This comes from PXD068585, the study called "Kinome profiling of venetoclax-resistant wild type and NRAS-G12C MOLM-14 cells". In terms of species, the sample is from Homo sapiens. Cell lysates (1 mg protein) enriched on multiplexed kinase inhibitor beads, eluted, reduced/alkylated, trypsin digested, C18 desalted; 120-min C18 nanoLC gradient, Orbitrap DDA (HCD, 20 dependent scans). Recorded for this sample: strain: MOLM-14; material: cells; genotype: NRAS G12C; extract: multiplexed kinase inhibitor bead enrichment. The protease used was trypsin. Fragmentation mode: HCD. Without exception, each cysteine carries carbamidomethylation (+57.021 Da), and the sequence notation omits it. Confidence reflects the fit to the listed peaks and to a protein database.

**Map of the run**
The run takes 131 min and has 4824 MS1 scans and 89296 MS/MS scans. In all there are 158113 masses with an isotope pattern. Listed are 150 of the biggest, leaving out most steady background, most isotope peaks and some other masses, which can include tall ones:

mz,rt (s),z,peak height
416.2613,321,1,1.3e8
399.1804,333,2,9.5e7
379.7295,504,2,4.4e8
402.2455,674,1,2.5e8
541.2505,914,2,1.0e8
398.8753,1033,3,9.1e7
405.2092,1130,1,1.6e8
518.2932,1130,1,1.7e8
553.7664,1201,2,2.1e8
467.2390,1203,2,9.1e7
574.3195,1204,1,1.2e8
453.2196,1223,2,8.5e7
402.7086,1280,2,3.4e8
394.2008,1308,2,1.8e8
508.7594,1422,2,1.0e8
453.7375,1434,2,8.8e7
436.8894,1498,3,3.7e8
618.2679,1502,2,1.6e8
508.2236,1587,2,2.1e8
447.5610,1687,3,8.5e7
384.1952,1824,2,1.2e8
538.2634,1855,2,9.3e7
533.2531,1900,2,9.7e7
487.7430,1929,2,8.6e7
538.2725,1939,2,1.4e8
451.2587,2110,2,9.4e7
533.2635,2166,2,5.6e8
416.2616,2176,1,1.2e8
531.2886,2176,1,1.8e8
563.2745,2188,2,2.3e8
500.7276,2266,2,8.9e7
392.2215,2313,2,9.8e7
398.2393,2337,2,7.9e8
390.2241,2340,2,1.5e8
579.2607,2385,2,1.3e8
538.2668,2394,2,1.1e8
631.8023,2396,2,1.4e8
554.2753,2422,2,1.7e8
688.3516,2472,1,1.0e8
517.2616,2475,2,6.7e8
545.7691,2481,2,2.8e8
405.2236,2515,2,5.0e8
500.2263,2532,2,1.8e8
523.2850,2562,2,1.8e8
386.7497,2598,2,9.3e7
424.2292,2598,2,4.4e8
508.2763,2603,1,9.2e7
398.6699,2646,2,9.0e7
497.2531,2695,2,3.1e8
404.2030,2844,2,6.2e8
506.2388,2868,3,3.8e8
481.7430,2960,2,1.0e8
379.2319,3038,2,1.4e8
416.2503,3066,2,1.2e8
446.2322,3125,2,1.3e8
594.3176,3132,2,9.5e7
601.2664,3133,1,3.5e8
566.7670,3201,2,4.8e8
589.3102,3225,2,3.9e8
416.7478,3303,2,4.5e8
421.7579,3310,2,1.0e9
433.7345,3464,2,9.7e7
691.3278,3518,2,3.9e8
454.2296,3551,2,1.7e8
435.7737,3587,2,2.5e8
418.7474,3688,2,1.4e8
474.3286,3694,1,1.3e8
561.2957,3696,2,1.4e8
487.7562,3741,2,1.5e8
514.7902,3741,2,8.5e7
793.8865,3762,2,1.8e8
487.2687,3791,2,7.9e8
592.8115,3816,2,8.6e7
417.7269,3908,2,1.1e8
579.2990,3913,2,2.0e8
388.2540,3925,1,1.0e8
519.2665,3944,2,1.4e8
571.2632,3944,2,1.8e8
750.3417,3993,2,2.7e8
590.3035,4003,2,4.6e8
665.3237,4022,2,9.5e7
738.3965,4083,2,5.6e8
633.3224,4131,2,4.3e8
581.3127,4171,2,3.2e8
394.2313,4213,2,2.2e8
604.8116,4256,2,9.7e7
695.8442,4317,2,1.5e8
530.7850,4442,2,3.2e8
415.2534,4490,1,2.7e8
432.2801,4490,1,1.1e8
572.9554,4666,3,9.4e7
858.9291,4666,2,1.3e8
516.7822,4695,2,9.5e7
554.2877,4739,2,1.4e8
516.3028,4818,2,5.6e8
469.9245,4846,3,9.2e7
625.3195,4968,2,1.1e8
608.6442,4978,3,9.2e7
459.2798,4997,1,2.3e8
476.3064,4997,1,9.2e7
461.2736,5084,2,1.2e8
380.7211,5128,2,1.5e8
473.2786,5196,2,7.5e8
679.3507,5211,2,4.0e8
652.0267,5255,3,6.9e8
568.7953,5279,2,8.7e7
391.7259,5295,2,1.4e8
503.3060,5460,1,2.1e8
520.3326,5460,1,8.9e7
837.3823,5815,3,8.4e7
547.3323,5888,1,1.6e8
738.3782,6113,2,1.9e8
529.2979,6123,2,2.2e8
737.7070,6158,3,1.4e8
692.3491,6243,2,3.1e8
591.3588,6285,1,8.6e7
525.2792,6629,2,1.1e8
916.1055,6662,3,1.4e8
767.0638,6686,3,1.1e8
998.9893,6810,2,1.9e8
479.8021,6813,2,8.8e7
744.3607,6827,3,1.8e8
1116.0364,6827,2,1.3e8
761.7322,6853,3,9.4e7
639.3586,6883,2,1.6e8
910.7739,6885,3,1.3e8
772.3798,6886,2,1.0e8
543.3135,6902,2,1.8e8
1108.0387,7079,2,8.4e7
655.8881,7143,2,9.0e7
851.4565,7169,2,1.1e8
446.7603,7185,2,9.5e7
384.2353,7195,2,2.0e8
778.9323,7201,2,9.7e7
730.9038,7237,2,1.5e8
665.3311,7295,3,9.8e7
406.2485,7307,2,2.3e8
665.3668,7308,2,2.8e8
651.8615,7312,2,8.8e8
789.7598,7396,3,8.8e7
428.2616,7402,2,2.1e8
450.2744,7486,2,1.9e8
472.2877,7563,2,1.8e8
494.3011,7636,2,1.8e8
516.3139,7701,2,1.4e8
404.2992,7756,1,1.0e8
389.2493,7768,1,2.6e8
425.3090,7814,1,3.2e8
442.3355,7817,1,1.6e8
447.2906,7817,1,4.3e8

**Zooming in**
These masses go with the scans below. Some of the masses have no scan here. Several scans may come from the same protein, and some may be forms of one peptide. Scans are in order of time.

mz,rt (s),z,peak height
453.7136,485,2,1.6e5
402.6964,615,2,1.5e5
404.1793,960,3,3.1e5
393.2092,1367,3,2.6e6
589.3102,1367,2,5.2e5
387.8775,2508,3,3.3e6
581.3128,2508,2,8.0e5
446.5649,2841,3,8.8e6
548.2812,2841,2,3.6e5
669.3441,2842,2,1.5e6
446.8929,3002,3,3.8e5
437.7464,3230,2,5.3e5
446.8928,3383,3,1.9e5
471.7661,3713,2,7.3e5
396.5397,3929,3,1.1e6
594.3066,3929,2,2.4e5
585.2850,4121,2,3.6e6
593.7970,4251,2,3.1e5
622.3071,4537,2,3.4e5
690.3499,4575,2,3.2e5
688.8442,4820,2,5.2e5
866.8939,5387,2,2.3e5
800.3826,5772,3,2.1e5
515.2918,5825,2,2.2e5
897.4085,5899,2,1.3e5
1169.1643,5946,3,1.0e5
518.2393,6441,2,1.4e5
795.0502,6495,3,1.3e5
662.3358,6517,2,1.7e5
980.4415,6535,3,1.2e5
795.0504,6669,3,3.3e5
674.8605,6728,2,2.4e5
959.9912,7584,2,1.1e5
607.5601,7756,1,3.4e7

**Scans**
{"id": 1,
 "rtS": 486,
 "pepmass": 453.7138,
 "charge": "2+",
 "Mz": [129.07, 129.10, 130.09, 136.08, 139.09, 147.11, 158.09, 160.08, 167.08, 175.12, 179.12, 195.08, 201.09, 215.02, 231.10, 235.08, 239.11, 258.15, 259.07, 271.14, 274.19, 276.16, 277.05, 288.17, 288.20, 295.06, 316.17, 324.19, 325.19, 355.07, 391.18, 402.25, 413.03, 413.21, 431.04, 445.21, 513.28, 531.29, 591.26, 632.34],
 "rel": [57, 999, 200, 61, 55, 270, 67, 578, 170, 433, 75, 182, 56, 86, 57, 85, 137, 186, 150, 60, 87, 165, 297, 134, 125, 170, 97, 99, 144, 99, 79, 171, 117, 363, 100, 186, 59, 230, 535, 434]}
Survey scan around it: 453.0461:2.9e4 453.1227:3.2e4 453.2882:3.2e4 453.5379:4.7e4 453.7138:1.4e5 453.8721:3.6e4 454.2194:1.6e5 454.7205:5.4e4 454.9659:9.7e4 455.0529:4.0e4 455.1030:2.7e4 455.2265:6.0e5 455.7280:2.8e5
Peptide call: [Gln->pyro-Glu]-QKFEDEK (weak)
Identified fragments: {"129.10": "y1-H2O", "130.09": "y1-NH3", "147.11": "y1", "258.15": "y2-H2O", "276.16": "y2", "391.18": "y3"}

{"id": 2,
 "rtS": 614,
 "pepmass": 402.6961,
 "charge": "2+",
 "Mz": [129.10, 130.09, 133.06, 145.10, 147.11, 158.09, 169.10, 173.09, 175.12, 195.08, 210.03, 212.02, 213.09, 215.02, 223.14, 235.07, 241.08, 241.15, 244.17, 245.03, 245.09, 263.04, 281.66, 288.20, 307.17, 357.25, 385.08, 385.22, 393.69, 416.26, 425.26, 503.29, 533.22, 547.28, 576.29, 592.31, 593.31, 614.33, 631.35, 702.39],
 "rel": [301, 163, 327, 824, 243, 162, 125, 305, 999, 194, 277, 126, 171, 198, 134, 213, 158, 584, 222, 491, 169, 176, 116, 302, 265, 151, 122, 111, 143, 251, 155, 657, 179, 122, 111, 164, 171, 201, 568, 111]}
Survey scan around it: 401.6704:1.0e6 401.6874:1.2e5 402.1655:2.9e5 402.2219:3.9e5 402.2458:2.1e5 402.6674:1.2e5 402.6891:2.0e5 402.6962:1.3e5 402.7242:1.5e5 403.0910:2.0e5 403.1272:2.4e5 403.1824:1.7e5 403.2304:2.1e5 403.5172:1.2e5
Peptide call: QEDSGLR (strong)
Identified fragments: {"158.09": "y1-NH3", "175.12": "y1", "241.08": "b2-NH3", "288.20": "y2", "393.69": "precursor-H2O 2+", "547.28": "y5"}

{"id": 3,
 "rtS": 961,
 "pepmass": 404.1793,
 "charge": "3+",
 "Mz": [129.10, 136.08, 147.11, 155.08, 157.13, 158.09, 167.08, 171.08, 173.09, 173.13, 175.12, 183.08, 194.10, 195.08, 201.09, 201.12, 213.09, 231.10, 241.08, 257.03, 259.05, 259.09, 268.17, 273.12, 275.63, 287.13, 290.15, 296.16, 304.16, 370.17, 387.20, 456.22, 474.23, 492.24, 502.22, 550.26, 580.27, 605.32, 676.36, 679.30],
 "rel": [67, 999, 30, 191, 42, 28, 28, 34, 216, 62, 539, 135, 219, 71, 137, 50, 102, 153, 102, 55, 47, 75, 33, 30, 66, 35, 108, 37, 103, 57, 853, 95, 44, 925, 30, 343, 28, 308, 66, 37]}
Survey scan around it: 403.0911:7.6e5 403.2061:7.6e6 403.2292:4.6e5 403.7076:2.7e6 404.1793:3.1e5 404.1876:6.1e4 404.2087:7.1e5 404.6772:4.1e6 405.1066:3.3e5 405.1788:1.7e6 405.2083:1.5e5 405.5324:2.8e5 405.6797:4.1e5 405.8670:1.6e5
Peptide call: no reliable match

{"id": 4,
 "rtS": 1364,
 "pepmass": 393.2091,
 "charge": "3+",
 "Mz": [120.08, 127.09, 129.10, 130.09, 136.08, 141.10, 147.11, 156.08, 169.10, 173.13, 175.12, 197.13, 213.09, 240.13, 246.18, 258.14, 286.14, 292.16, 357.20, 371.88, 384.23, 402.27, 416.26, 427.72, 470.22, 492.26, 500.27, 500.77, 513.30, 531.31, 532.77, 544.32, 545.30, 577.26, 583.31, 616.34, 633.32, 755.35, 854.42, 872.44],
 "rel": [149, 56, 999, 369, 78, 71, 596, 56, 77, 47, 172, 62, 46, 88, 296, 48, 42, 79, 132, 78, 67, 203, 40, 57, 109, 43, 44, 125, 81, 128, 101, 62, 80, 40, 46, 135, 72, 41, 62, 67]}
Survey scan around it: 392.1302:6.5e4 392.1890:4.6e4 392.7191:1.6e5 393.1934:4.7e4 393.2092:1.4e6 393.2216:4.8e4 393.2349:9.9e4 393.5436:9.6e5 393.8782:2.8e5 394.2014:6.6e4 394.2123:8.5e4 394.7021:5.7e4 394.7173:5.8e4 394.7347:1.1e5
Peptide call: LKEEM[Oxidation]EGVVK (very strong)
Identified fragments: {"129.10": "y1-H2O", "130.09": "y1-NH3", "147.11": "y1", "173.13": "y3 2+", "246.18": "y2", "286.14": "EGV internal", "371.88": "precursor-CH4SO 3+", "402.27": "y4", "500.27": "b4", "500.77": "y9-CH4SO 2+", "513.30": "y5-H2O", "531.31": "y5", "532.77": "y9 2+", "583.31": "b5-CH4SO", "872.44": "y8-CH4SO"}

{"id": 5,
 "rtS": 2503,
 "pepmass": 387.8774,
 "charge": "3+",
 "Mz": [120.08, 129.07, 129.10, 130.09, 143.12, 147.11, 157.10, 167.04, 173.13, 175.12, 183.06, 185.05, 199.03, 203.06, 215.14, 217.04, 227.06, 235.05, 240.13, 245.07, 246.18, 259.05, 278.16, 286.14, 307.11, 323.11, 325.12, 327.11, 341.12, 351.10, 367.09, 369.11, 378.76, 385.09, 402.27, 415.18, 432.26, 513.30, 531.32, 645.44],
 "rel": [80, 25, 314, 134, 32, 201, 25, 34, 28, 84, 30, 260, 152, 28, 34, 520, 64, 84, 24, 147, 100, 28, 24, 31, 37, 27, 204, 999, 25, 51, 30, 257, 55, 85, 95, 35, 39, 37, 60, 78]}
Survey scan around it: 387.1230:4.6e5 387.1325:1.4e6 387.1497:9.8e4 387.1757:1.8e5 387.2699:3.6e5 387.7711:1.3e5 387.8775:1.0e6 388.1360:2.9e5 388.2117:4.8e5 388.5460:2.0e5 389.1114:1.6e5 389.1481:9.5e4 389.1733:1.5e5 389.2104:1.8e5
Compared with scan 4, this peptide measures about 16.00 Da lighter. Recurring here: that scan's y1, y2, y3 2+, y4 and y5.
Peptide call: LKEEMEGVVK (strong)
Identified fragments: {"129.10": "y1-H2O", "130.09": "y1-NH3", "147.11": "y1", "173.13": "y3 2+", "246.18": "y2", "402.27": "y4", "513.30": "y5-H2O", "531.32": "y5"}

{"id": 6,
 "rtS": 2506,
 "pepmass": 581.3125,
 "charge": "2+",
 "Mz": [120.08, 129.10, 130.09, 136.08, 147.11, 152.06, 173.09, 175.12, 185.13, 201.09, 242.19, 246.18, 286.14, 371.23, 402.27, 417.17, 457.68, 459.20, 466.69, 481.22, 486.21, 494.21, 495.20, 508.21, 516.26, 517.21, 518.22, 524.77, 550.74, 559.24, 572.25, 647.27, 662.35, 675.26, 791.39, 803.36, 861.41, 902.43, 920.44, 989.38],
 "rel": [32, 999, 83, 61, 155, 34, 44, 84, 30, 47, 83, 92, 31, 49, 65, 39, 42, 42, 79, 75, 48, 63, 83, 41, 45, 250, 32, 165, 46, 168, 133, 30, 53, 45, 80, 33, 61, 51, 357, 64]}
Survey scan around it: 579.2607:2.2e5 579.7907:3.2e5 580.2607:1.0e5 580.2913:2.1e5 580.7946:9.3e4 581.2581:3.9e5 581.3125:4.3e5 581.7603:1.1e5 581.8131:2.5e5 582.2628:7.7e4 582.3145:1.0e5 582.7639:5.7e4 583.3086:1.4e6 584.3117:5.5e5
The same neutral mass as scan 5, at another charge and at about the same time. The peaks in common include scan 5's y1, y2 and y4.
Peptide call: LKEEMEGVVK (very strong)
Identified fragments: {"129.10": "y1-H2O", "130.09": "y1-NH3", "147.11": "y1", "242.19": "b2", "246.18": "y2", "286.14": "EGV internal", "371.23": "b3", "402.27": "y4", "516.26": "y9-NH3 2+", "518.22": "KEEM internal", "524.77": "y9 2+", "662.35": "y6", "791.39": "y7", "902.43": "y8-H2O", "920.44": "y8"}

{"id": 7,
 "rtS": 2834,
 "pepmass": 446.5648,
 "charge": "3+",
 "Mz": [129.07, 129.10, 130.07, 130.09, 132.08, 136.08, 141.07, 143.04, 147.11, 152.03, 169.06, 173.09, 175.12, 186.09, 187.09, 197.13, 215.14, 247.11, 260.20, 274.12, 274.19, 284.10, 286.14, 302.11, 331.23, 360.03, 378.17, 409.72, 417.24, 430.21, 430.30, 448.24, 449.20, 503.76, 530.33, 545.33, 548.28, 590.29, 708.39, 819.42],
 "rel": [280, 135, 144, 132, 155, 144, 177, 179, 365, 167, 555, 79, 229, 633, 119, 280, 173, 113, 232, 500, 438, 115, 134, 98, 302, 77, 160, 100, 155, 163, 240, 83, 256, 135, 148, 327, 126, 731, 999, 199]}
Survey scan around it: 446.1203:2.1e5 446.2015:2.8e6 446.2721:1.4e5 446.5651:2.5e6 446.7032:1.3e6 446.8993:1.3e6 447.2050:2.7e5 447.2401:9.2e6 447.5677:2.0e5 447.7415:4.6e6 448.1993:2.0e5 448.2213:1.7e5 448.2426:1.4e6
Peptide call: ELAENNHILER (strong)
Identified fragments: {"175.12": "y1", "215.14": "a2", "417.24": "y3", "448.24": "y7 2+", "503.76": "y8-H2O 2+", "530.33": "y4", "548.28": "y9 2+"}

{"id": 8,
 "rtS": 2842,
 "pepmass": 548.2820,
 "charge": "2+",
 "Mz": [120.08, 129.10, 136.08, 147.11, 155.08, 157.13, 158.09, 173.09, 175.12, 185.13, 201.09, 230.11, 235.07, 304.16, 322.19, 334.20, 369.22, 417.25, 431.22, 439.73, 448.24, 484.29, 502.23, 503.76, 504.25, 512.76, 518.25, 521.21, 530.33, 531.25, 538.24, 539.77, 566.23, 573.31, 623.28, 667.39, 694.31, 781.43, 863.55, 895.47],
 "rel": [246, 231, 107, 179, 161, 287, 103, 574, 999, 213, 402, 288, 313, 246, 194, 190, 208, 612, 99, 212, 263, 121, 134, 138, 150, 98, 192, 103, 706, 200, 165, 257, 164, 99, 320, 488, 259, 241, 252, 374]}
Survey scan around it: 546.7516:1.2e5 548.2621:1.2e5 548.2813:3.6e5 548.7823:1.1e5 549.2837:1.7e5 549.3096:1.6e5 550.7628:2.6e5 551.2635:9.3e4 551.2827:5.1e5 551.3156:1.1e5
Compared with scan 7, this peptide measures about 242.12 Da lighter. The two peak together, so the shorter may have broken off the longer in the ion source. The peaks in common include that scan's y1, y3, y4 and y7 2+.
Peptide call: AENNHILER (very strong)
Identified fragments: {"158.09": "y1-NH3", "173.09": "a2", "175.12": "y1", "201.09": "b2", "304.16": "y2", "334.20": "y5 2+", "417.25": "y3", "439.73": "y7-NH3 2+", "448.24": "y7 2+", "503.76": "y8-H2O 2+", "504.25": "y8-H2O 2+ isotope", "512.76": "y8 2+", "530.33": "y4", "538.24": "a5", "539.77": "precursor-NH3 2+", "566.23": "b5", "667.39": "y5", "781.43": "y6", "895.47": "y7"}

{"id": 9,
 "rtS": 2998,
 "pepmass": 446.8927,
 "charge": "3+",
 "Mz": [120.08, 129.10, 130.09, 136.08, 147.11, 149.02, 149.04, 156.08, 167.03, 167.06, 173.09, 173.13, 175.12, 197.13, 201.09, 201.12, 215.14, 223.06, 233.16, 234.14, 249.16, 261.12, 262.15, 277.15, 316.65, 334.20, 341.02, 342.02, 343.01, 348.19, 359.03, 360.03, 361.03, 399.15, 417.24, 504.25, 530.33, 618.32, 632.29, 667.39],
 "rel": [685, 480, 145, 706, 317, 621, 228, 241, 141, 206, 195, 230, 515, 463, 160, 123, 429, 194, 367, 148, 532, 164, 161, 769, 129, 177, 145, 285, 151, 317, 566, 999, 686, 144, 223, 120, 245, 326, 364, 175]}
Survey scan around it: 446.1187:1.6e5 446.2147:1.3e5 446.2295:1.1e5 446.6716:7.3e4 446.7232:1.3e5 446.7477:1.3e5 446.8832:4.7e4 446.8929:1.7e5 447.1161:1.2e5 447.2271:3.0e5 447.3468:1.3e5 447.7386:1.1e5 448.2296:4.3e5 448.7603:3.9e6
Peptide call: ELAENN[Deamidated]HILER (very weak); alternatively ELAEN[Deamidated]NHILER (very weak)
Too few site-determining ions to place the modification firmly.
Identified fragments for the leading candidate: {"175.12": "y1", "215.14": "a2", "334.20": "y5 2+", "417.24": "y3", "504.25": "y8-H2O 2+", "530.33": "y4", "667.39": "y5"}

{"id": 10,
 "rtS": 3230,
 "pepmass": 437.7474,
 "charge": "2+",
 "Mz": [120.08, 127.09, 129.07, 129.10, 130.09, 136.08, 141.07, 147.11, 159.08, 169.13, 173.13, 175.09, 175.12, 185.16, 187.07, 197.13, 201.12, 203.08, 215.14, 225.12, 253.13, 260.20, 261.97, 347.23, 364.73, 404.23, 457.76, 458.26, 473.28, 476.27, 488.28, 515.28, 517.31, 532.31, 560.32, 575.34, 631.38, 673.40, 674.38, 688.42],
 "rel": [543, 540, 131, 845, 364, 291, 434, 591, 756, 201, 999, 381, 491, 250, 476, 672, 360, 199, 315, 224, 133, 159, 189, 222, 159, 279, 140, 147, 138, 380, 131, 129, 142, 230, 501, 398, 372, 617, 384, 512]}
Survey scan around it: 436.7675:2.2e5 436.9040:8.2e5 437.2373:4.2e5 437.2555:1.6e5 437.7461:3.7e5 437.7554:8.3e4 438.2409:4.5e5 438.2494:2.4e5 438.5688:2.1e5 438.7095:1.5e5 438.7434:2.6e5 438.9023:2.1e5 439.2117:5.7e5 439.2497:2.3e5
Peptide call: GELVESLK (very strong)
Identified fragments: {"129.10": "y1-H2O", "130.09": "y1-NH3", "147.11": "y1", "159.08": "a2", "187.07": "b2", "260.20": "y2", "347.23": "y3", "458.26": "y4-H2O", "476.27": "y4", "575.34": "y5", "688.42": "y6"}

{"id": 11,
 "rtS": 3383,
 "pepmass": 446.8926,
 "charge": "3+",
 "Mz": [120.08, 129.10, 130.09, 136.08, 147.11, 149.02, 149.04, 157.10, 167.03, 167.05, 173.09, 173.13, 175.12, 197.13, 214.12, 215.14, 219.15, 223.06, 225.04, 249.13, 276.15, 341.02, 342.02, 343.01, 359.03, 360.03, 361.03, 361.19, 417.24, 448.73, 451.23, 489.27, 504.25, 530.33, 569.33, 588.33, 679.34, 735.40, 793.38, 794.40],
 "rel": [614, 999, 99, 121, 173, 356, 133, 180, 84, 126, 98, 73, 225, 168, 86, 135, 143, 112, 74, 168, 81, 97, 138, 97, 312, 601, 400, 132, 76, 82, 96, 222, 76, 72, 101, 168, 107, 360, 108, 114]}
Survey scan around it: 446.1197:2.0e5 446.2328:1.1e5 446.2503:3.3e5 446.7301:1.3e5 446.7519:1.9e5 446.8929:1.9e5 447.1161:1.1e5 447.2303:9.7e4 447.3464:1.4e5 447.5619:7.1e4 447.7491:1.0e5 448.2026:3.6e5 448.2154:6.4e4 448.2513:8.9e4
Peptide call: ELAENN[Deamidated]HILER (very weak); alternatively ELAEN[Deamidated]NHILER (very weak)
Too few site-determining ions to place the modification firmly.
Identified fragments for the leading candidate: {"175.12": "y1", "215.14": "a2", "417.24": "y3", "448.73": "y7 2+", "504.25": "y8-H2O 2+", "530.33": "y4"}

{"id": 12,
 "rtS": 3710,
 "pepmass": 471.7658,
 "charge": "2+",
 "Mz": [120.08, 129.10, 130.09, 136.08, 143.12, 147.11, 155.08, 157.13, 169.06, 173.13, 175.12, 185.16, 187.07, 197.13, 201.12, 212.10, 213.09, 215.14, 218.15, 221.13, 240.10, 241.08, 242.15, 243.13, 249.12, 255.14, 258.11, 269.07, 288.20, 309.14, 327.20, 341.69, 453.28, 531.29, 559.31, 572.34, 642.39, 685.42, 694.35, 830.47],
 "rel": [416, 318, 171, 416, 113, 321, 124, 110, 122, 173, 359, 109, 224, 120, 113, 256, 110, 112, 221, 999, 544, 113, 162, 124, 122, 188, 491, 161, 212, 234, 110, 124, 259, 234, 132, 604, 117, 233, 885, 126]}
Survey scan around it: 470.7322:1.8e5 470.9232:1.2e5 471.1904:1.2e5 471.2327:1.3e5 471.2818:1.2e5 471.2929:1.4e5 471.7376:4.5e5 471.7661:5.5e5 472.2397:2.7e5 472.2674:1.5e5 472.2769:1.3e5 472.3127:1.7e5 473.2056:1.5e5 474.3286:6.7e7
Peptide call: [Acetyl]-GSAITGPVAK (strong)
Identified fragments: {"129.10": "y1-H2O", "130.09": "y1-NH3", "147.11": "y1", "169.06": "b2-H2O", "187.07": "b2", "201.12": "y2-NH3", "218.15": "y2", "240.10": "b3-H2O", "258.11": "b3", "572.34": "y6", "685.42": "y7"}

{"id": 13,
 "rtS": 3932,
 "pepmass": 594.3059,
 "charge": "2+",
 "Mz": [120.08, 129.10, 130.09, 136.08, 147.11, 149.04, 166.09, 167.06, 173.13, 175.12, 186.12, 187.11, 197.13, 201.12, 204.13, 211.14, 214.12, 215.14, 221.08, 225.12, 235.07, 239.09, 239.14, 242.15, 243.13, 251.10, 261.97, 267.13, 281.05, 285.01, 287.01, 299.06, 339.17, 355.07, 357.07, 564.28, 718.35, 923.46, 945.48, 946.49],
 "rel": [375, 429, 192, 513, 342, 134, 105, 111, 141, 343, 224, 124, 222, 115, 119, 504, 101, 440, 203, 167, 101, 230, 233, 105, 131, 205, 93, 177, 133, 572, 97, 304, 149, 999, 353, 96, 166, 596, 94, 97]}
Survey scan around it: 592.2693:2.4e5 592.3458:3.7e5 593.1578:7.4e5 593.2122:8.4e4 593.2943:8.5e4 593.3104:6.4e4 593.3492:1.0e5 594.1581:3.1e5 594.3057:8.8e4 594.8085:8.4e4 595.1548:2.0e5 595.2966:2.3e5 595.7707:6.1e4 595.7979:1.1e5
Peptide call: ELNLTEHFGK (strong)
Identified fragments: {"120.08": "immonium F", "129.10": "y1-H2O", "130.09": "y1-NH3", "147.11": "y1", "186.12": "y2-H2O", "187.11": "y2-NH3", "204.13": "y2", "215.14": "a2", "225.12": "b2-H2O", "243.13": "b2", "339.17": "b3-H2O", "718.35": "y6", "945.48": "y8"}

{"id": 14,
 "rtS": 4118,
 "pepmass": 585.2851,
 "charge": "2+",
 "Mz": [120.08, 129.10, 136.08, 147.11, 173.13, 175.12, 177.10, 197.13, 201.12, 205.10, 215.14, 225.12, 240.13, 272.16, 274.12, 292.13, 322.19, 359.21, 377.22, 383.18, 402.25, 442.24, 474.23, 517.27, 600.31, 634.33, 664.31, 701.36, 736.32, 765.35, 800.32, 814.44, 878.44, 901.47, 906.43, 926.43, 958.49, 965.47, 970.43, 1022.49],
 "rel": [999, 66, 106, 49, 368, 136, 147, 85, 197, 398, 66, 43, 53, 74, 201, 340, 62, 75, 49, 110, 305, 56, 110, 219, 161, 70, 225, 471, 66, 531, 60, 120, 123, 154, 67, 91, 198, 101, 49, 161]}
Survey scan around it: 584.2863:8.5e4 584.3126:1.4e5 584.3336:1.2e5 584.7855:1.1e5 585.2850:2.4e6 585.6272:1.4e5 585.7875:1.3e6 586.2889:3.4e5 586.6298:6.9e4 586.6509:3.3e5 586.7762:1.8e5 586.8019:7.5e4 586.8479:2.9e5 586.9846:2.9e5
Peptide call: FGSLTM[Oxidation]DGGLR (very strong)
Identified fragments: {"120.08": "immonium F", "173.13": "SL-CO internal", "175.12": "y1", "177.10": "a2", "197.13": "LT-H2O internal", "201.12": "SL internal", "205.10": "b2", "215.14": "LT internal", "274.12": "b3-H2O", "292.13": "b3", "383.18": "y7 2+", "402.25": "y4", "474.23": "y9-H2O 2+", "517.27": "y5", "600.31": "y6-CH4SO", "664.31": "y6", "701.36": "y7-CH4SO", "765.35": "y7", "814.44": "y8-CH4SO", "878.44": "y8", "901.47": "y9-CH4SO", "958.49": "y10-CH4SO", "965.47": "y9", "1022.49": "y10"}

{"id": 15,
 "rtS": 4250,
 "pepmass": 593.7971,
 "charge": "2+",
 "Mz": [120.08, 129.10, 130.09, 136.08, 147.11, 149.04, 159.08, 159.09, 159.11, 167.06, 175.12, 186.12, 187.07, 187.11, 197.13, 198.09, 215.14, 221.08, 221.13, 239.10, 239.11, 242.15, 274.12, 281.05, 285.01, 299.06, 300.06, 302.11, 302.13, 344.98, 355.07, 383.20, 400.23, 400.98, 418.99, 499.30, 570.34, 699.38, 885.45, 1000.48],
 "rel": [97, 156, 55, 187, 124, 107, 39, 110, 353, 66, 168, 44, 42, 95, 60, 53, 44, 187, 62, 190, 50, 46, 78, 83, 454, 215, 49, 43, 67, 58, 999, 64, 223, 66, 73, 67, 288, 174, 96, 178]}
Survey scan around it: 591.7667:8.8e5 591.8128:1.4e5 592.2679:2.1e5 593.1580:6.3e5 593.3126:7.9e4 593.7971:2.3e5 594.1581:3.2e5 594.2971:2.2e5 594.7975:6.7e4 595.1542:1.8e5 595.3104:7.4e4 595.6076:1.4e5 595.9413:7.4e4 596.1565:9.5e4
Peptide call: SVDWEAVPQR (very strong)
Identified fragments: {"159.09": "immonium W", "159.11": "a2", "175.12": "y1", "187.11": "b2", "302.13": "b3", "383.20": "y3-NH3", "400.23": "y3", "499.30": "y4", "570.34": "y5", "699.38": "y6", "885.45": "y7", "1000.48": "y8"}

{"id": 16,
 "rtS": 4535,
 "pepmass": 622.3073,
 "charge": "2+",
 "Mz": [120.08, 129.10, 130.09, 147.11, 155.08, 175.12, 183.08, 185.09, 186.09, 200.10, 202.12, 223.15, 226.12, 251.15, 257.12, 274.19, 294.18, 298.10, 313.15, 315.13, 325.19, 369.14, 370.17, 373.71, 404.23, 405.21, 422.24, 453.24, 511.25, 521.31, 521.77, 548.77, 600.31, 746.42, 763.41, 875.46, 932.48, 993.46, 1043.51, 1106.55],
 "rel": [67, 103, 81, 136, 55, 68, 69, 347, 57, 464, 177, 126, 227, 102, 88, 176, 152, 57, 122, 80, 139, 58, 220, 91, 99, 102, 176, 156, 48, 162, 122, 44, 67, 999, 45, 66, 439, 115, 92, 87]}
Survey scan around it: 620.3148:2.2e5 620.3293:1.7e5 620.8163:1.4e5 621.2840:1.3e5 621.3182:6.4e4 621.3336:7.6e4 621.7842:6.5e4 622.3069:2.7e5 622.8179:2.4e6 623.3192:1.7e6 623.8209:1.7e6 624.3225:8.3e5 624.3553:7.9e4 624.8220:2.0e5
Peptide call: HLDDINFDVR (strong)
Identified fragments: {"120.08": "immonium F", "175.12": "y1", "223.15": "a2", "251.15": "b2", "274.19": "y2", "763.41": "y6", "993.46": "y8", "1106.55": "y9"}

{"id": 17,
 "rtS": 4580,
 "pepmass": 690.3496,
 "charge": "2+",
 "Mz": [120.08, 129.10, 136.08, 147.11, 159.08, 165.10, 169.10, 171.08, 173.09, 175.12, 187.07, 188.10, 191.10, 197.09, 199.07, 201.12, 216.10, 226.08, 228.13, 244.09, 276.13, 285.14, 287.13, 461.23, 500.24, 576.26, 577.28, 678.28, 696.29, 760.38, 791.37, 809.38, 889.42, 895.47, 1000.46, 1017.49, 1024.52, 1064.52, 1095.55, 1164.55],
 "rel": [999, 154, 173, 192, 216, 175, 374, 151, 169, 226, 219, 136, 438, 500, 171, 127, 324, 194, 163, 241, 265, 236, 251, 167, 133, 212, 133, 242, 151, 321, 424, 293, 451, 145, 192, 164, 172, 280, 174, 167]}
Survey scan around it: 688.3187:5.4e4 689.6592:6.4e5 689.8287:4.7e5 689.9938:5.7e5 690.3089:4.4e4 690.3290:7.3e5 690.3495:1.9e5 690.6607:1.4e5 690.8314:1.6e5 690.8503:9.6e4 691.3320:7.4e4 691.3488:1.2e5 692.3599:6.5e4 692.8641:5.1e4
Peptide call: [Acetyl]-ELAENNHILER (very weak)
Identified fragments: {"175.12": "y1", "285.14": "b2", "287.13": "y2-NH3", "895.47": "y7", "1024.52": "y8", "1095.55": "y9"}

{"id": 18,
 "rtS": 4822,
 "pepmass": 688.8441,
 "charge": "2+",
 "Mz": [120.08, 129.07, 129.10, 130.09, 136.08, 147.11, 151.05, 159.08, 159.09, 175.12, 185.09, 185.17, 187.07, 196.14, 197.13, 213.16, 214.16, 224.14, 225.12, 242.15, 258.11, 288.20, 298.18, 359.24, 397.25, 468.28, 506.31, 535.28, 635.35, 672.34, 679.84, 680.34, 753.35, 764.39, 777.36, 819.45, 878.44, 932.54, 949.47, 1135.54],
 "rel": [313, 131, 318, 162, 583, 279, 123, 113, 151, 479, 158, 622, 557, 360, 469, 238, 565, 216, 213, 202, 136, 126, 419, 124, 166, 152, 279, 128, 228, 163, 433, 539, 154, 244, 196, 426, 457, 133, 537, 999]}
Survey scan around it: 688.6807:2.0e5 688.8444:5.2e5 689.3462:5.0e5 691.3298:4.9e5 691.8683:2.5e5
Peptide call: QLGEANEEFALR (very strong)
Identified fragments: {"120.08": "immonium F", "159.08": "GE-CO internal", "175.12": "y1", "187.07": "GE internal", "214.16": "a2", "224.14": "b2-H2O", "225.12": "b2-NH3", "242.15": "b2", "258.11": "GEA internal", "288.20": "y2", "359.24": "y3", "506.31": "y4", "635.35": "y5", "679.84": "precursor-H2O 2+", "680.34": "precursor-H2O 2+ isotope", "764.39": "y6", "878.44": "y7", "949.47": "y8", "1135.54": "y10"}

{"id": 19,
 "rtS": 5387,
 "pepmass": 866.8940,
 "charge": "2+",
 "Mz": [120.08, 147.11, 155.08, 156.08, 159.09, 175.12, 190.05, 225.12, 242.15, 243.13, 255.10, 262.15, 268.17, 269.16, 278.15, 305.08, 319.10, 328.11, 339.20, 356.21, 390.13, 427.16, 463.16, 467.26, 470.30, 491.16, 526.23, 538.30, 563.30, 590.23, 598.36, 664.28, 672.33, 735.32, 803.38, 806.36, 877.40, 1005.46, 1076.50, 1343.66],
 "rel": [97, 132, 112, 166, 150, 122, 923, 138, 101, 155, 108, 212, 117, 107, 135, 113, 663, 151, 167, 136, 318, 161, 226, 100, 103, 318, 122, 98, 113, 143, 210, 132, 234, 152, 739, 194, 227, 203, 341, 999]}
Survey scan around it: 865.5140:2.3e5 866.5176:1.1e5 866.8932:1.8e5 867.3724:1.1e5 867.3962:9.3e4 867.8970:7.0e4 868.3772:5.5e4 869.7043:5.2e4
Peptide call: [Acetyl]-M[Oxidation]EAPGLAQAAAAESDSR (very strong)
Identified fragments: {"155.08": "PG internal", "175.12": "y1", "190.05": "b1", "242.15": "GLA internal", "255.10": "b2-CH4SO", "262.15": "y2", "268.17": "PGL internal", "319.10": "b2", "339.20": "APGL internal", "390.13": "b3", "467.26": "PGLAQ internal", "538.30": "PGLAQA internal", "664.28": "y6", "672.33": "y14 2+", "735.32": "y7", "806.36": "y8", "877.40": "y9", "1005.46": "y10", "1076.50": "y11", "1343.66": "y14"}

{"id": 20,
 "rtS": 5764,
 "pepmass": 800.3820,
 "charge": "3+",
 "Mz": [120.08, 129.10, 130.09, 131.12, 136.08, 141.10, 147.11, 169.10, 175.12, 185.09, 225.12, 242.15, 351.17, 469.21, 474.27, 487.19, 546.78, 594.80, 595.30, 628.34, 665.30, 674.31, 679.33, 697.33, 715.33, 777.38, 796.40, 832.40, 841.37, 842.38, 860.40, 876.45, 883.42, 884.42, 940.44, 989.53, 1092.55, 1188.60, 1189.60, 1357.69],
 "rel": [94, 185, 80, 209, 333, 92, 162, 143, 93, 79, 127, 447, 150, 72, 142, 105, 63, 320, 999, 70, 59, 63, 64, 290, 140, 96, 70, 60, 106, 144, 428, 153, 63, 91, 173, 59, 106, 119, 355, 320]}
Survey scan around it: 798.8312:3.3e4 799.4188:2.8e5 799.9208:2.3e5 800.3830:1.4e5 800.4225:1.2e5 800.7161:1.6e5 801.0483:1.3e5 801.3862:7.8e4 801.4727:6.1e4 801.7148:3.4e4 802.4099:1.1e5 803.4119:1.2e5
Peptide call: HTM[Oxidation]TPIYPSSNTLVEM[Dioxidation]TLGMK (very weak); alternatively HTM[Oxidation]TPIYPSSNTLVEMTLGM[Dioxidation]K (very weak)
Too few site-determining ions to place the modification firmly.
Identified fragments for the leading candidate: {"129.10": "y1-H2O", "130.09": "y1-NH3", "136.08": "immonium Y", "147.11": "y1", "487.19": "b4", "697.33": "b6", "796.40": "b7-CH4SO", "832.40": "a7", "841.37": "y7", "842.38": "b7-H2O", "860.40": "b7", "940.44": "y8"}

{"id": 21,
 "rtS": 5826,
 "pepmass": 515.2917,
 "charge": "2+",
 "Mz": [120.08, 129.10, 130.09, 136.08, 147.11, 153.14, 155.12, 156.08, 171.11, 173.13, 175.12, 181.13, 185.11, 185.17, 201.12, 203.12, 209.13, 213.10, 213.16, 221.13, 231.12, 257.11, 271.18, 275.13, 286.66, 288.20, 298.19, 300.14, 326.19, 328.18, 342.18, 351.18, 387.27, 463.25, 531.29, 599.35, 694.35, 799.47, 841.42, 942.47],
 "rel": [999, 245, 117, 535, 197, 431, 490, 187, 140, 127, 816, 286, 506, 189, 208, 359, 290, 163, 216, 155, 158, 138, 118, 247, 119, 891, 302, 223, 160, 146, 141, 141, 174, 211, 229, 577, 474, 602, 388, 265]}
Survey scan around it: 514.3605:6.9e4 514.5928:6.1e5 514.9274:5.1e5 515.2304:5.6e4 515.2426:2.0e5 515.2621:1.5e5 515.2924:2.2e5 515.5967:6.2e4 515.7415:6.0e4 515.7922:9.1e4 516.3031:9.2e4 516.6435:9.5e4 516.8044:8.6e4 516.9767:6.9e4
Peptide call: VMSIPDVIR (very strong)
Identified fragments: {"175.12": "y1", "203.12": "a2", "231.12": "b2", "271.18": "y2-NH3", "288.20": "y2", "300.14": "b3-H2O", "387.27": "y3", "599.35": "y5", "799.47": "y7"}

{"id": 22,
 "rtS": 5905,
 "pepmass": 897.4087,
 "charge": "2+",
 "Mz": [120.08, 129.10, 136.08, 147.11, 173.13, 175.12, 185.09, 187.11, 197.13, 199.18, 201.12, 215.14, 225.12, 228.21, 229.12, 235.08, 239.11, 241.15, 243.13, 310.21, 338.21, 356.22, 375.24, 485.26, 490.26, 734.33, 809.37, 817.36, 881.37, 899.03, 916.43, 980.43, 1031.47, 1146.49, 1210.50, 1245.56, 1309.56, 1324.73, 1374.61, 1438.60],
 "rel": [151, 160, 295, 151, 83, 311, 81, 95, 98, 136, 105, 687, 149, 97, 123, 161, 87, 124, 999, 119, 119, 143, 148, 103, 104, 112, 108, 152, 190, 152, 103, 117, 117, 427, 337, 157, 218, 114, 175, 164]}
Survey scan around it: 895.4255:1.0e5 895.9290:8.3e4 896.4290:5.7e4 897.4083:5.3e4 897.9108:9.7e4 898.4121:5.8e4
Peptide call: ELIEVDDVM[Oxidation]EDDSLR (very strong)
Identified fragments: {"173.13": "SL-CO internal", "175.12": "y1", "201.12": "SL internal", "215.14": "a2", "225.12": "b2-H2O", "229.12": "EV internal", "243.13": "b2", "338.21": "b3-H2O", "356.22": "b3", "375.24": "y3", "485.26": "b4", "490.26": "y4", "734.33": "y6", "881.37": "y7", "916.43": "y8-CH4SO", "980.43": "y8", "1031.47": "y9-CH4SO", "1146.49": "y10-CH4SO", "1210.50": "y10", "1245.56": "y11-CH4SO", "1309.56": "y11", "1374.61": "y12-CH4SO", "1438.60": "y12"}

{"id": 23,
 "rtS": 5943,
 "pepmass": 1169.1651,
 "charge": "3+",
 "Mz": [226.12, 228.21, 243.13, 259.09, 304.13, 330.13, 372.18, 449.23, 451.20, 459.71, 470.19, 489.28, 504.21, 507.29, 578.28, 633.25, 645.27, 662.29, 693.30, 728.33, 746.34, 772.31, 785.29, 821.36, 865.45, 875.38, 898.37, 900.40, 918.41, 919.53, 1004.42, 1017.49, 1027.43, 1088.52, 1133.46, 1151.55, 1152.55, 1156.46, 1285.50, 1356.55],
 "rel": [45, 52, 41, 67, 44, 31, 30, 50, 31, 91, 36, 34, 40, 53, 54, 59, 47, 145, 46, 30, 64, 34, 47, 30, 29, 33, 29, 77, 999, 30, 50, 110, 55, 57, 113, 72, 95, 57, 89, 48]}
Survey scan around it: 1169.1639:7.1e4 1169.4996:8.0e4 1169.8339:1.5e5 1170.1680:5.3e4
Peptide call: GM[Oxidation]VAEEIEEEPAAGDDEELEEEAVPQDESSQK (strong)
Identified fragments: {"226.12": "PQ internal", "243.13": "EI internal", "259.09": "EE internal", "304.13": "b3", "330.13": "AEE internal", "372.18": "EEI internal", "449.23": "y4", "451.20": "y8-NH3 2+", "459.71": "y8 2+", "470.19": "PQDE internal", "504.21": "b5", "578.28": "y5", "633.25": "b6", "693.30": "y6", "728.33": "b7-H2O", "746.34": "b7", "821.36": "y7", "875.38": "b8", "900.40": "y8-H2O", "918.41": "y8", "1004.42": "b9", "1017.49": "y9", "1088.52": "y10", "1133.46": "b10"}

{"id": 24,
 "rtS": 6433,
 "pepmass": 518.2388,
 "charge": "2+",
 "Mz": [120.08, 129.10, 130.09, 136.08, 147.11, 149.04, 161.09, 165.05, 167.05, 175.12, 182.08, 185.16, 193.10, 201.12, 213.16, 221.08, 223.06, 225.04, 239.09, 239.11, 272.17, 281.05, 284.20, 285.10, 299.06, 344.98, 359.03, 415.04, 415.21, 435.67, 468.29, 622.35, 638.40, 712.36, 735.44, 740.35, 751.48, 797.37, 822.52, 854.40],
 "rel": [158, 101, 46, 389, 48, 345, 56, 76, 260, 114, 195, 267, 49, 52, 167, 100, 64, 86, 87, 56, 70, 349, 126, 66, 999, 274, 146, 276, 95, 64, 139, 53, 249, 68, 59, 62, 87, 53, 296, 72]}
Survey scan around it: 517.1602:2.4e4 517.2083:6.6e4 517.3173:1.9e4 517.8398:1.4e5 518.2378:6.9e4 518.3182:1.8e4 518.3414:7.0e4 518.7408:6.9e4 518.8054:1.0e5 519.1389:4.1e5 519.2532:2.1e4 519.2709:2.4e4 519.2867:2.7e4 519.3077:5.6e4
Peptide call: no reliable match
Some peaks fit a peptide that may have been co-isolated: VIALGLPVPR (2+), giving y1 175.12, b2 213.16, y2 272.17, b3 284.20, y4 468.29, y6 638.40, y7 751.48, y8 822.52

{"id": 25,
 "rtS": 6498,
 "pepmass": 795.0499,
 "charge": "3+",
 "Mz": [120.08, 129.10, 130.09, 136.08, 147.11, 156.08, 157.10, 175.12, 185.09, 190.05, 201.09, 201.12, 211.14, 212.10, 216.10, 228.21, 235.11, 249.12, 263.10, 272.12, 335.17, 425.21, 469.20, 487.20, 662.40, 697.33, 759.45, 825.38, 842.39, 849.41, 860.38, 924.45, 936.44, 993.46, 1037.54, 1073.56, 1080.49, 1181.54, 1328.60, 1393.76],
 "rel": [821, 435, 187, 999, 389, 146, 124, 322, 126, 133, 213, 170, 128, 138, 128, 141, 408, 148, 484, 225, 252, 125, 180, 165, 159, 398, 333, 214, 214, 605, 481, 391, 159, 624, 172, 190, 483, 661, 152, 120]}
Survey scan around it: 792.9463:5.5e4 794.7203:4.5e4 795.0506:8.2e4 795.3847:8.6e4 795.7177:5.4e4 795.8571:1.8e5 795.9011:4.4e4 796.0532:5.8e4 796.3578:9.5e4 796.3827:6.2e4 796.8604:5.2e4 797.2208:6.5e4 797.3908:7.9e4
Peptide call: HTM[Oxidation]TPIYPSSNTLVEM[Oxidation]TLGMK (strong)
Identified fragments: {"129.10": "y1-H2O", "130.09": "y1-NH3", "136.08": "immonium Y", "147.11": "y1", "272.12": "PSS internal", "335.17": "y3", "487.20": "b4", "697.33": "b6", "825.38": "y7", "842.39": "b7-H2O", "924.45": "y8", "1037.54": "y9", "1328.60": "b12-H2O"}
Probably co-isolated: DFFTSGSPEETAFR (2+), giving y1 175.12, b2 263.10, y7 849.41, y8 936.44, y9 993.46, y10 1080.49, y11 1181.54

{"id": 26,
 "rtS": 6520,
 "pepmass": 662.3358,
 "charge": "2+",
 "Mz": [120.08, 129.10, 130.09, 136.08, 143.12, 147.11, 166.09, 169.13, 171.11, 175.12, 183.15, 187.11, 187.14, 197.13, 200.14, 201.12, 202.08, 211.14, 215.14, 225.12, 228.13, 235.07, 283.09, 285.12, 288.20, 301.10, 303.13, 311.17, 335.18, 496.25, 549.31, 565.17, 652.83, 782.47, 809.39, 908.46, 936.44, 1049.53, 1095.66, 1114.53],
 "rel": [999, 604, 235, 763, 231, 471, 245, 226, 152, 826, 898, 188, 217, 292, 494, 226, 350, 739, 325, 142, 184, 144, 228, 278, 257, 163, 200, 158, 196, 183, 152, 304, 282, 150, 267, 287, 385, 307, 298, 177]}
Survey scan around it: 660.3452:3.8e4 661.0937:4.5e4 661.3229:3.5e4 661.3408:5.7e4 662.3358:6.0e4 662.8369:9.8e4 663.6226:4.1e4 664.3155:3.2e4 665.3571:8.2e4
Peptide call: SNTLVEMTLGMK (very strong)
Identified fragments: {"129.10": "y1-H2O", "130.09": "y1-NH3", "147.11": "y1", "202.08": "b2", "285.12": "b3-H2O", "303.13": "b3", "335.18": "y3", "549.31": "y5", "809.39": "y7", "908.46": "y8"}

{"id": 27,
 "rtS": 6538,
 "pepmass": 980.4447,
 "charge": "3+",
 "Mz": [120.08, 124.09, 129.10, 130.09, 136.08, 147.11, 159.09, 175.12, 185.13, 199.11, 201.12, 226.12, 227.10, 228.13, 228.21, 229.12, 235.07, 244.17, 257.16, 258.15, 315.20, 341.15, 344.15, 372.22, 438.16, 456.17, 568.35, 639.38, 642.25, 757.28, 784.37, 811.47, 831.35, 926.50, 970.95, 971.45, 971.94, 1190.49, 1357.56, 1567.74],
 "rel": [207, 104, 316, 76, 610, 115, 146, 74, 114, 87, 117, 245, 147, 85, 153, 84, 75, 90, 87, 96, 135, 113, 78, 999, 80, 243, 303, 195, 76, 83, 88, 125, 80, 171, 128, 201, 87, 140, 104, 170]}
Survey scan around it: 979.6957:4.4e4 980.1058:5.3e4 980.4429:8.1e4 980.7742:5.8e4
Peptide call: IAGDGDTSNFETYPENDWDTAAPVPQK as its M+1 isotope (strong)
Identified fragments: {"120.08": "immonium F", "129.10": "y1-H2O", "130.09": "y1-NH3", "136.08": "immonium Y", "147.11": "y1", "159.09": "immonium W", "185.13": "b2", "199.11": "PE-CO internal", "226.12": "PQ internal", "227.10": "PE internal", "257.16": "y2-H2O", "258.15": "y2-NH3", "341.15": "PEN internal", "372.22": "y3", "456.17": "PEND internal", "568.35": "y5", "639.38": "y6", "642.25": "PENDW internal", "757.28": "PENDWD internal", "784.37": "y14 2+", "811.47": "y8", "831.35": "b9", "926.50": "y9", "971.94": "y17-H2O 2+", "1190.49": "b12-H2O", "1567.74": "y14"}

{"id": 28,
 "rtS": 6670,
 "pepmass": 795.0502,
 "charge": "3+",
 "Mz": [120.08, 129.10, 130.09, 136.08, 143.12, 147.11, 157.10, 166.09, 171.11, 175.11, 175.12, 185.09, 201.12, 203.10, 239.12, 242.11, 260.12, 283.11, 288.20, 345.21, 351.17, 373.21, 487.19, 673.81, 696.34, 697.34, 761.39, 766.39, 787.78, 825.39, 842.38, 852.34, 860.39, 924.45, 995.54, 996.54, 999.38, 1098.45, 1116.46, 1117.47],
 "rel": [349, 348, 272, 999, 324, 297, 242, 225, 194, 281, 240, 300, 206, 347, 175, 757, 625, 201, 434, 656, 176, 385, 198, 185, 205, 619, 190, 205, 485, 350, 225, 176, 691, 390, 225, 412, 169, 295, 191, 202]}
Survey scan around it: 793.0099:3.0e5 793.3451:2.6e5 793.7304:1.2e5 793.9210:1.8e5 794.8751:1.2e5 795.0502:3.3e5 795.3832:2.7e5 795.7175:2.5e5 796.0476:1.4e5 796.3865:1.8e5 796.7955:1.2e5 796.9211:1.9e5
Same precursor as scan 25, but 3 min later. A modification may sit on another residue here, which would move the fragments between the two sites. Recurring here: that scan's b4, b6, y1, y7 and y8.
Peptide call: HTM[Oxidation]TPIYPSSNTLVEMTLGM[Oxidation]K (strong); alternatively HTM[Oxidation]TPIYPSSNTLVEM[Oxidation]TLGMK (very weak)
Too few site-determining ions to place the modification firmly.
Identified fragments for the leading candidate: {"129.10": "y1-H2O", "130.09": "y1-NH3", "136.08": "immonium Y", "147.11": "y1", "239.12": "b2", "351.17": "y3", "487.19": "b4", "673.81": "b12 2+", "696.34": "y6", "697.34": "b6", "761.39": "y7-CH4SO", "825.39": "y7", "842.38": "b7-H2O", "924.45": "y8"}

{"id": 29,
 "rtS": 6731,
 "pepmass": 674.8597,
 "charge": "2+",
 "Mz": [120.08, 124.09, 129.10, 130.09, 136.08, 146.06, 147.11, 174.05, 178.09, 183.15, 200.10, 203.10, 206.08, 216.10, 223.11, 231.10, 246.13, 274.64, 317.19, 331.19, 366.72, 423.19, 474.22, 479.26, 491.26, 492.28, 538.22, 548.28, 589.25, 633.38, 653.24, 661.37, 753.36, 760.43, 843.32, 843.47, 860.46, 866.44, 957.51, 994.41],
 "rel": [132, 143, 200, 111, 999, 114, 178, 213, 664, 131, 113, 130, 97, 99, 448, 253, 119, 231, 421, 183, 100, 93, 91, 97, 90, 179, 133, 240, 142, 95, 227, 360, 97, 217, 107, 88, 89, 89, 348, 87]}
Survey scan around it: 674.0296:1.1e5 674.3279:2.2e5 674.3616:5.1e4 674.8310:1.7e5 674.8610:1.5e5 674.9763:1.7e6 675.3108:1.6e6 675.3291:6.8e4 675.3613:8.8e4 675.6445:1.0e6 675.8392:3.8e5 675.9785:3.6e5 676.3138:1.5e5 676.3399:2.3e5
Peptide call: unknown

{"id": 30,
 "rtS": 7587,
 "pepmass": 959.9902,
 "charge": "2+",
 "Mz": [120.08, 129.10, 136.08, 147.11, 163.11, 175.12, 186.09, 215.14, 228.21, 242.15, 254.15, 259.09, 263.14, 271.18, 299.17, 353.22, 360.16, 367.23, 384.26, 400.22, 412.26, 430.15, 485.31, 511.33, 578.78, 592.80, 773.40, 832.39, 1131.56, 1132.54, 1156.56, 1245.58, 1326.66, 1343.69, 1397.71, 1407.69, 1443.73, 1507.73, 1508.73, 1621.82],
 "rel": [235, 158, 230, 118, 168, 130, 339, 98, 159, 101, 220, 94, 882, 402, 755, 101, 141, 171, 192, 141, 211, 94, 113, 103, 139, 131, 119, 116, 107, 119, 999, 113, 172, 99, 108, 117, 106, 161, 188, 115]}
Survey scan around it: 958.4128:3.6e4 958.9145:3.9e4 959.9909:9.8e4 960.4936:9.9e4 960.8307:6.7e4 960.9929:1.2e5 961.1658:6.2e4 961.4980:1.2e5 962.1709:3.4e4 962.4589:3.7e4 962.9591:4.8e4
Peptide call: GGALLTSTSGPGFHLM[Oxidation]LPF (strong)
Identified fragments: {"120.08": "immonium F", "186.09": "b3", "242.15": "GAL internal", "263.14": "y2", "271.18": "a4", "299.17": "b4", "384.26": "a5", "412.26": "b5", "773.40": "y6", "1131.56": "y10", "1443.73": "y14-CH4SO", "1507.73": "y14", "1508.73": "y14 isotope"}

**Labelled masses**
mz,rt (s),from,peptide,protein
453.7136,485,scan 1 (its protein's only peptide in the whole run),[Gln->pyro-Glu]-QKFEDEK (only a guess),"CEP112, if the peptide is right (rests on one peptide)"
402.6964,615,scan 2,QEDSGLR,AUP1
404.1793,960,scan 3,unassigned,-
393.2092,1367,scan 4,LKEEM[Oxidation]EGVVK,TBK1
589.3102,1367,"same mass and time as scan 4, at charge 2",LKEEM[Oxidation]EGVVK,TBK1
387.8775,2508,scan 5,LKEEMEGVVK,TBK1
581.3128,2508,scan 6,LKEEMEGVVK,TBK1
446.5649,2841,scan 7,ELAENNHILER,TBK1
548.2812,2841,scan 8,AENNHILER,TBK1
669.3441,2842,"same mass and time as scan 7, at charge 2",ELAENNHILER,TBK1
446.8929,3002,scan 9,ELAENN[Deamidated]HILER (only a guess),"TBK1, if the peptide is right"
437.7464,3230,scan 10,GELVESLK,AUP1 (or a close relative)
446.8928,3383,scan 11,ELAENN[Deamidated]HILER (only a guess),"TBK1, if the peptide is right"
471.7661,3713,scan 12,[Acetyl]-GSAITGPVAK,RPL23
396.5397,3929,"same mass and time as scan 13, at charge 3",ELNLTEHFGK,UTP20
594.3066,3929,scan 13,ELNLTEHFGK,UTP20
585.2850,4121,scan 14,FGSLTM[Oxidation]DGGLR,TBK1
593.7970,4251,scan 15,SVDWEAVPQR,PRKX
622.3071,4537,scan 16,HLDDINFDVR,UTP20
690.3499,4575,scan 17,[Acetyl]-ELAENNHILER (only a guess),"TBK1, if the peptide is right"
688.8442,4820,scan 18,QLGEANEEFALR,AUP1
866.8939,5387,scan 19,[Acetyl]-M[Oxidation]EAPGLAQAAAAESDSR,PRKX
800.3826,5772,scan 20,HTM[Oxidation]TPIYPSSNTLVEM[Dioxidation]TLGMK (only a guess),"TBK1, if the peptide is right"
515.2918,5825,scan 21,VMSIPDVIR,PRKX (or a close relative)
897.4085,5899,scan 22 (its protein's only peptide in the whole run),ELIEVDDVM[Oxidation]EDDSLR,GPN3 (rests on one peptide)
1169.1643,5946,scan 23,GM[Oxidation]VAEEIEEEPAAGDDEELEEEAVPQDESSQK,UTP20
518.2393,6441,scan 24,unassigned,-
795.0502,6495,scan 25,HTM[Oxidation]TPIYPSSNTLVEM[Oxidation]TLGMK,TBK1
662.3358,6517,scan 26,SNTLVEMTLGMK,TBK1
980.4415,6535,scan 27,IAGDGDTSNFETYPENDWDTAAPVPQK as its M+1 isotope,PRKX
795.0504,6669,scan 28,HTM[Oxidation]TPIYPSSNTLVEMTLGM[Oxidation]K (site uncertain),TBK1
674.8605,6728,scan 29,unassigned,-
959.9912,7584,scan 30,GGALLTSTSGPGFHLM[Oxidation]LPF,ERLIN2
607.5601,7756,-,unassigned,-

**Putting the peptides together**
- Scans 2, 10 and 18: 3 peptides of Lipid droplet-regulating VLDL assembly factor AUP1 (AUP1, Q9Y679). These scans cover residues 79-85, 136-143 and 232-243 of its 410 residues. 1 of the peptides could also come from a close relative.
- Scans 4, 5, 6, 7, 8, 14, 25, 26 and 28: 6 peptides of Serine/threonine-protein kinase TBK1 (TBK1, Q9UHD2). These scans cover residues 671-691 and 693-724 of its 729 residues. Scans 9, 11, 17 and 20 may belong here too.
- Scans 13, 16 and 23: 3 peptides of Small subunit processome component 20 homolog (UTP20, O75691). These scans cover residues 57-66, 873-904 and 1440-1449 of its 2785 residues.
- Scans 15, 19, 21 and 27: 4 peptides of cAMP-dependent protein kinase catalytic subunit PRKX (PRKX, P51817). These scans cover residues 1-17, 79-87, 305-314 and 324-350 of its 358 residues. 1 of the peptides could also come from a close relative.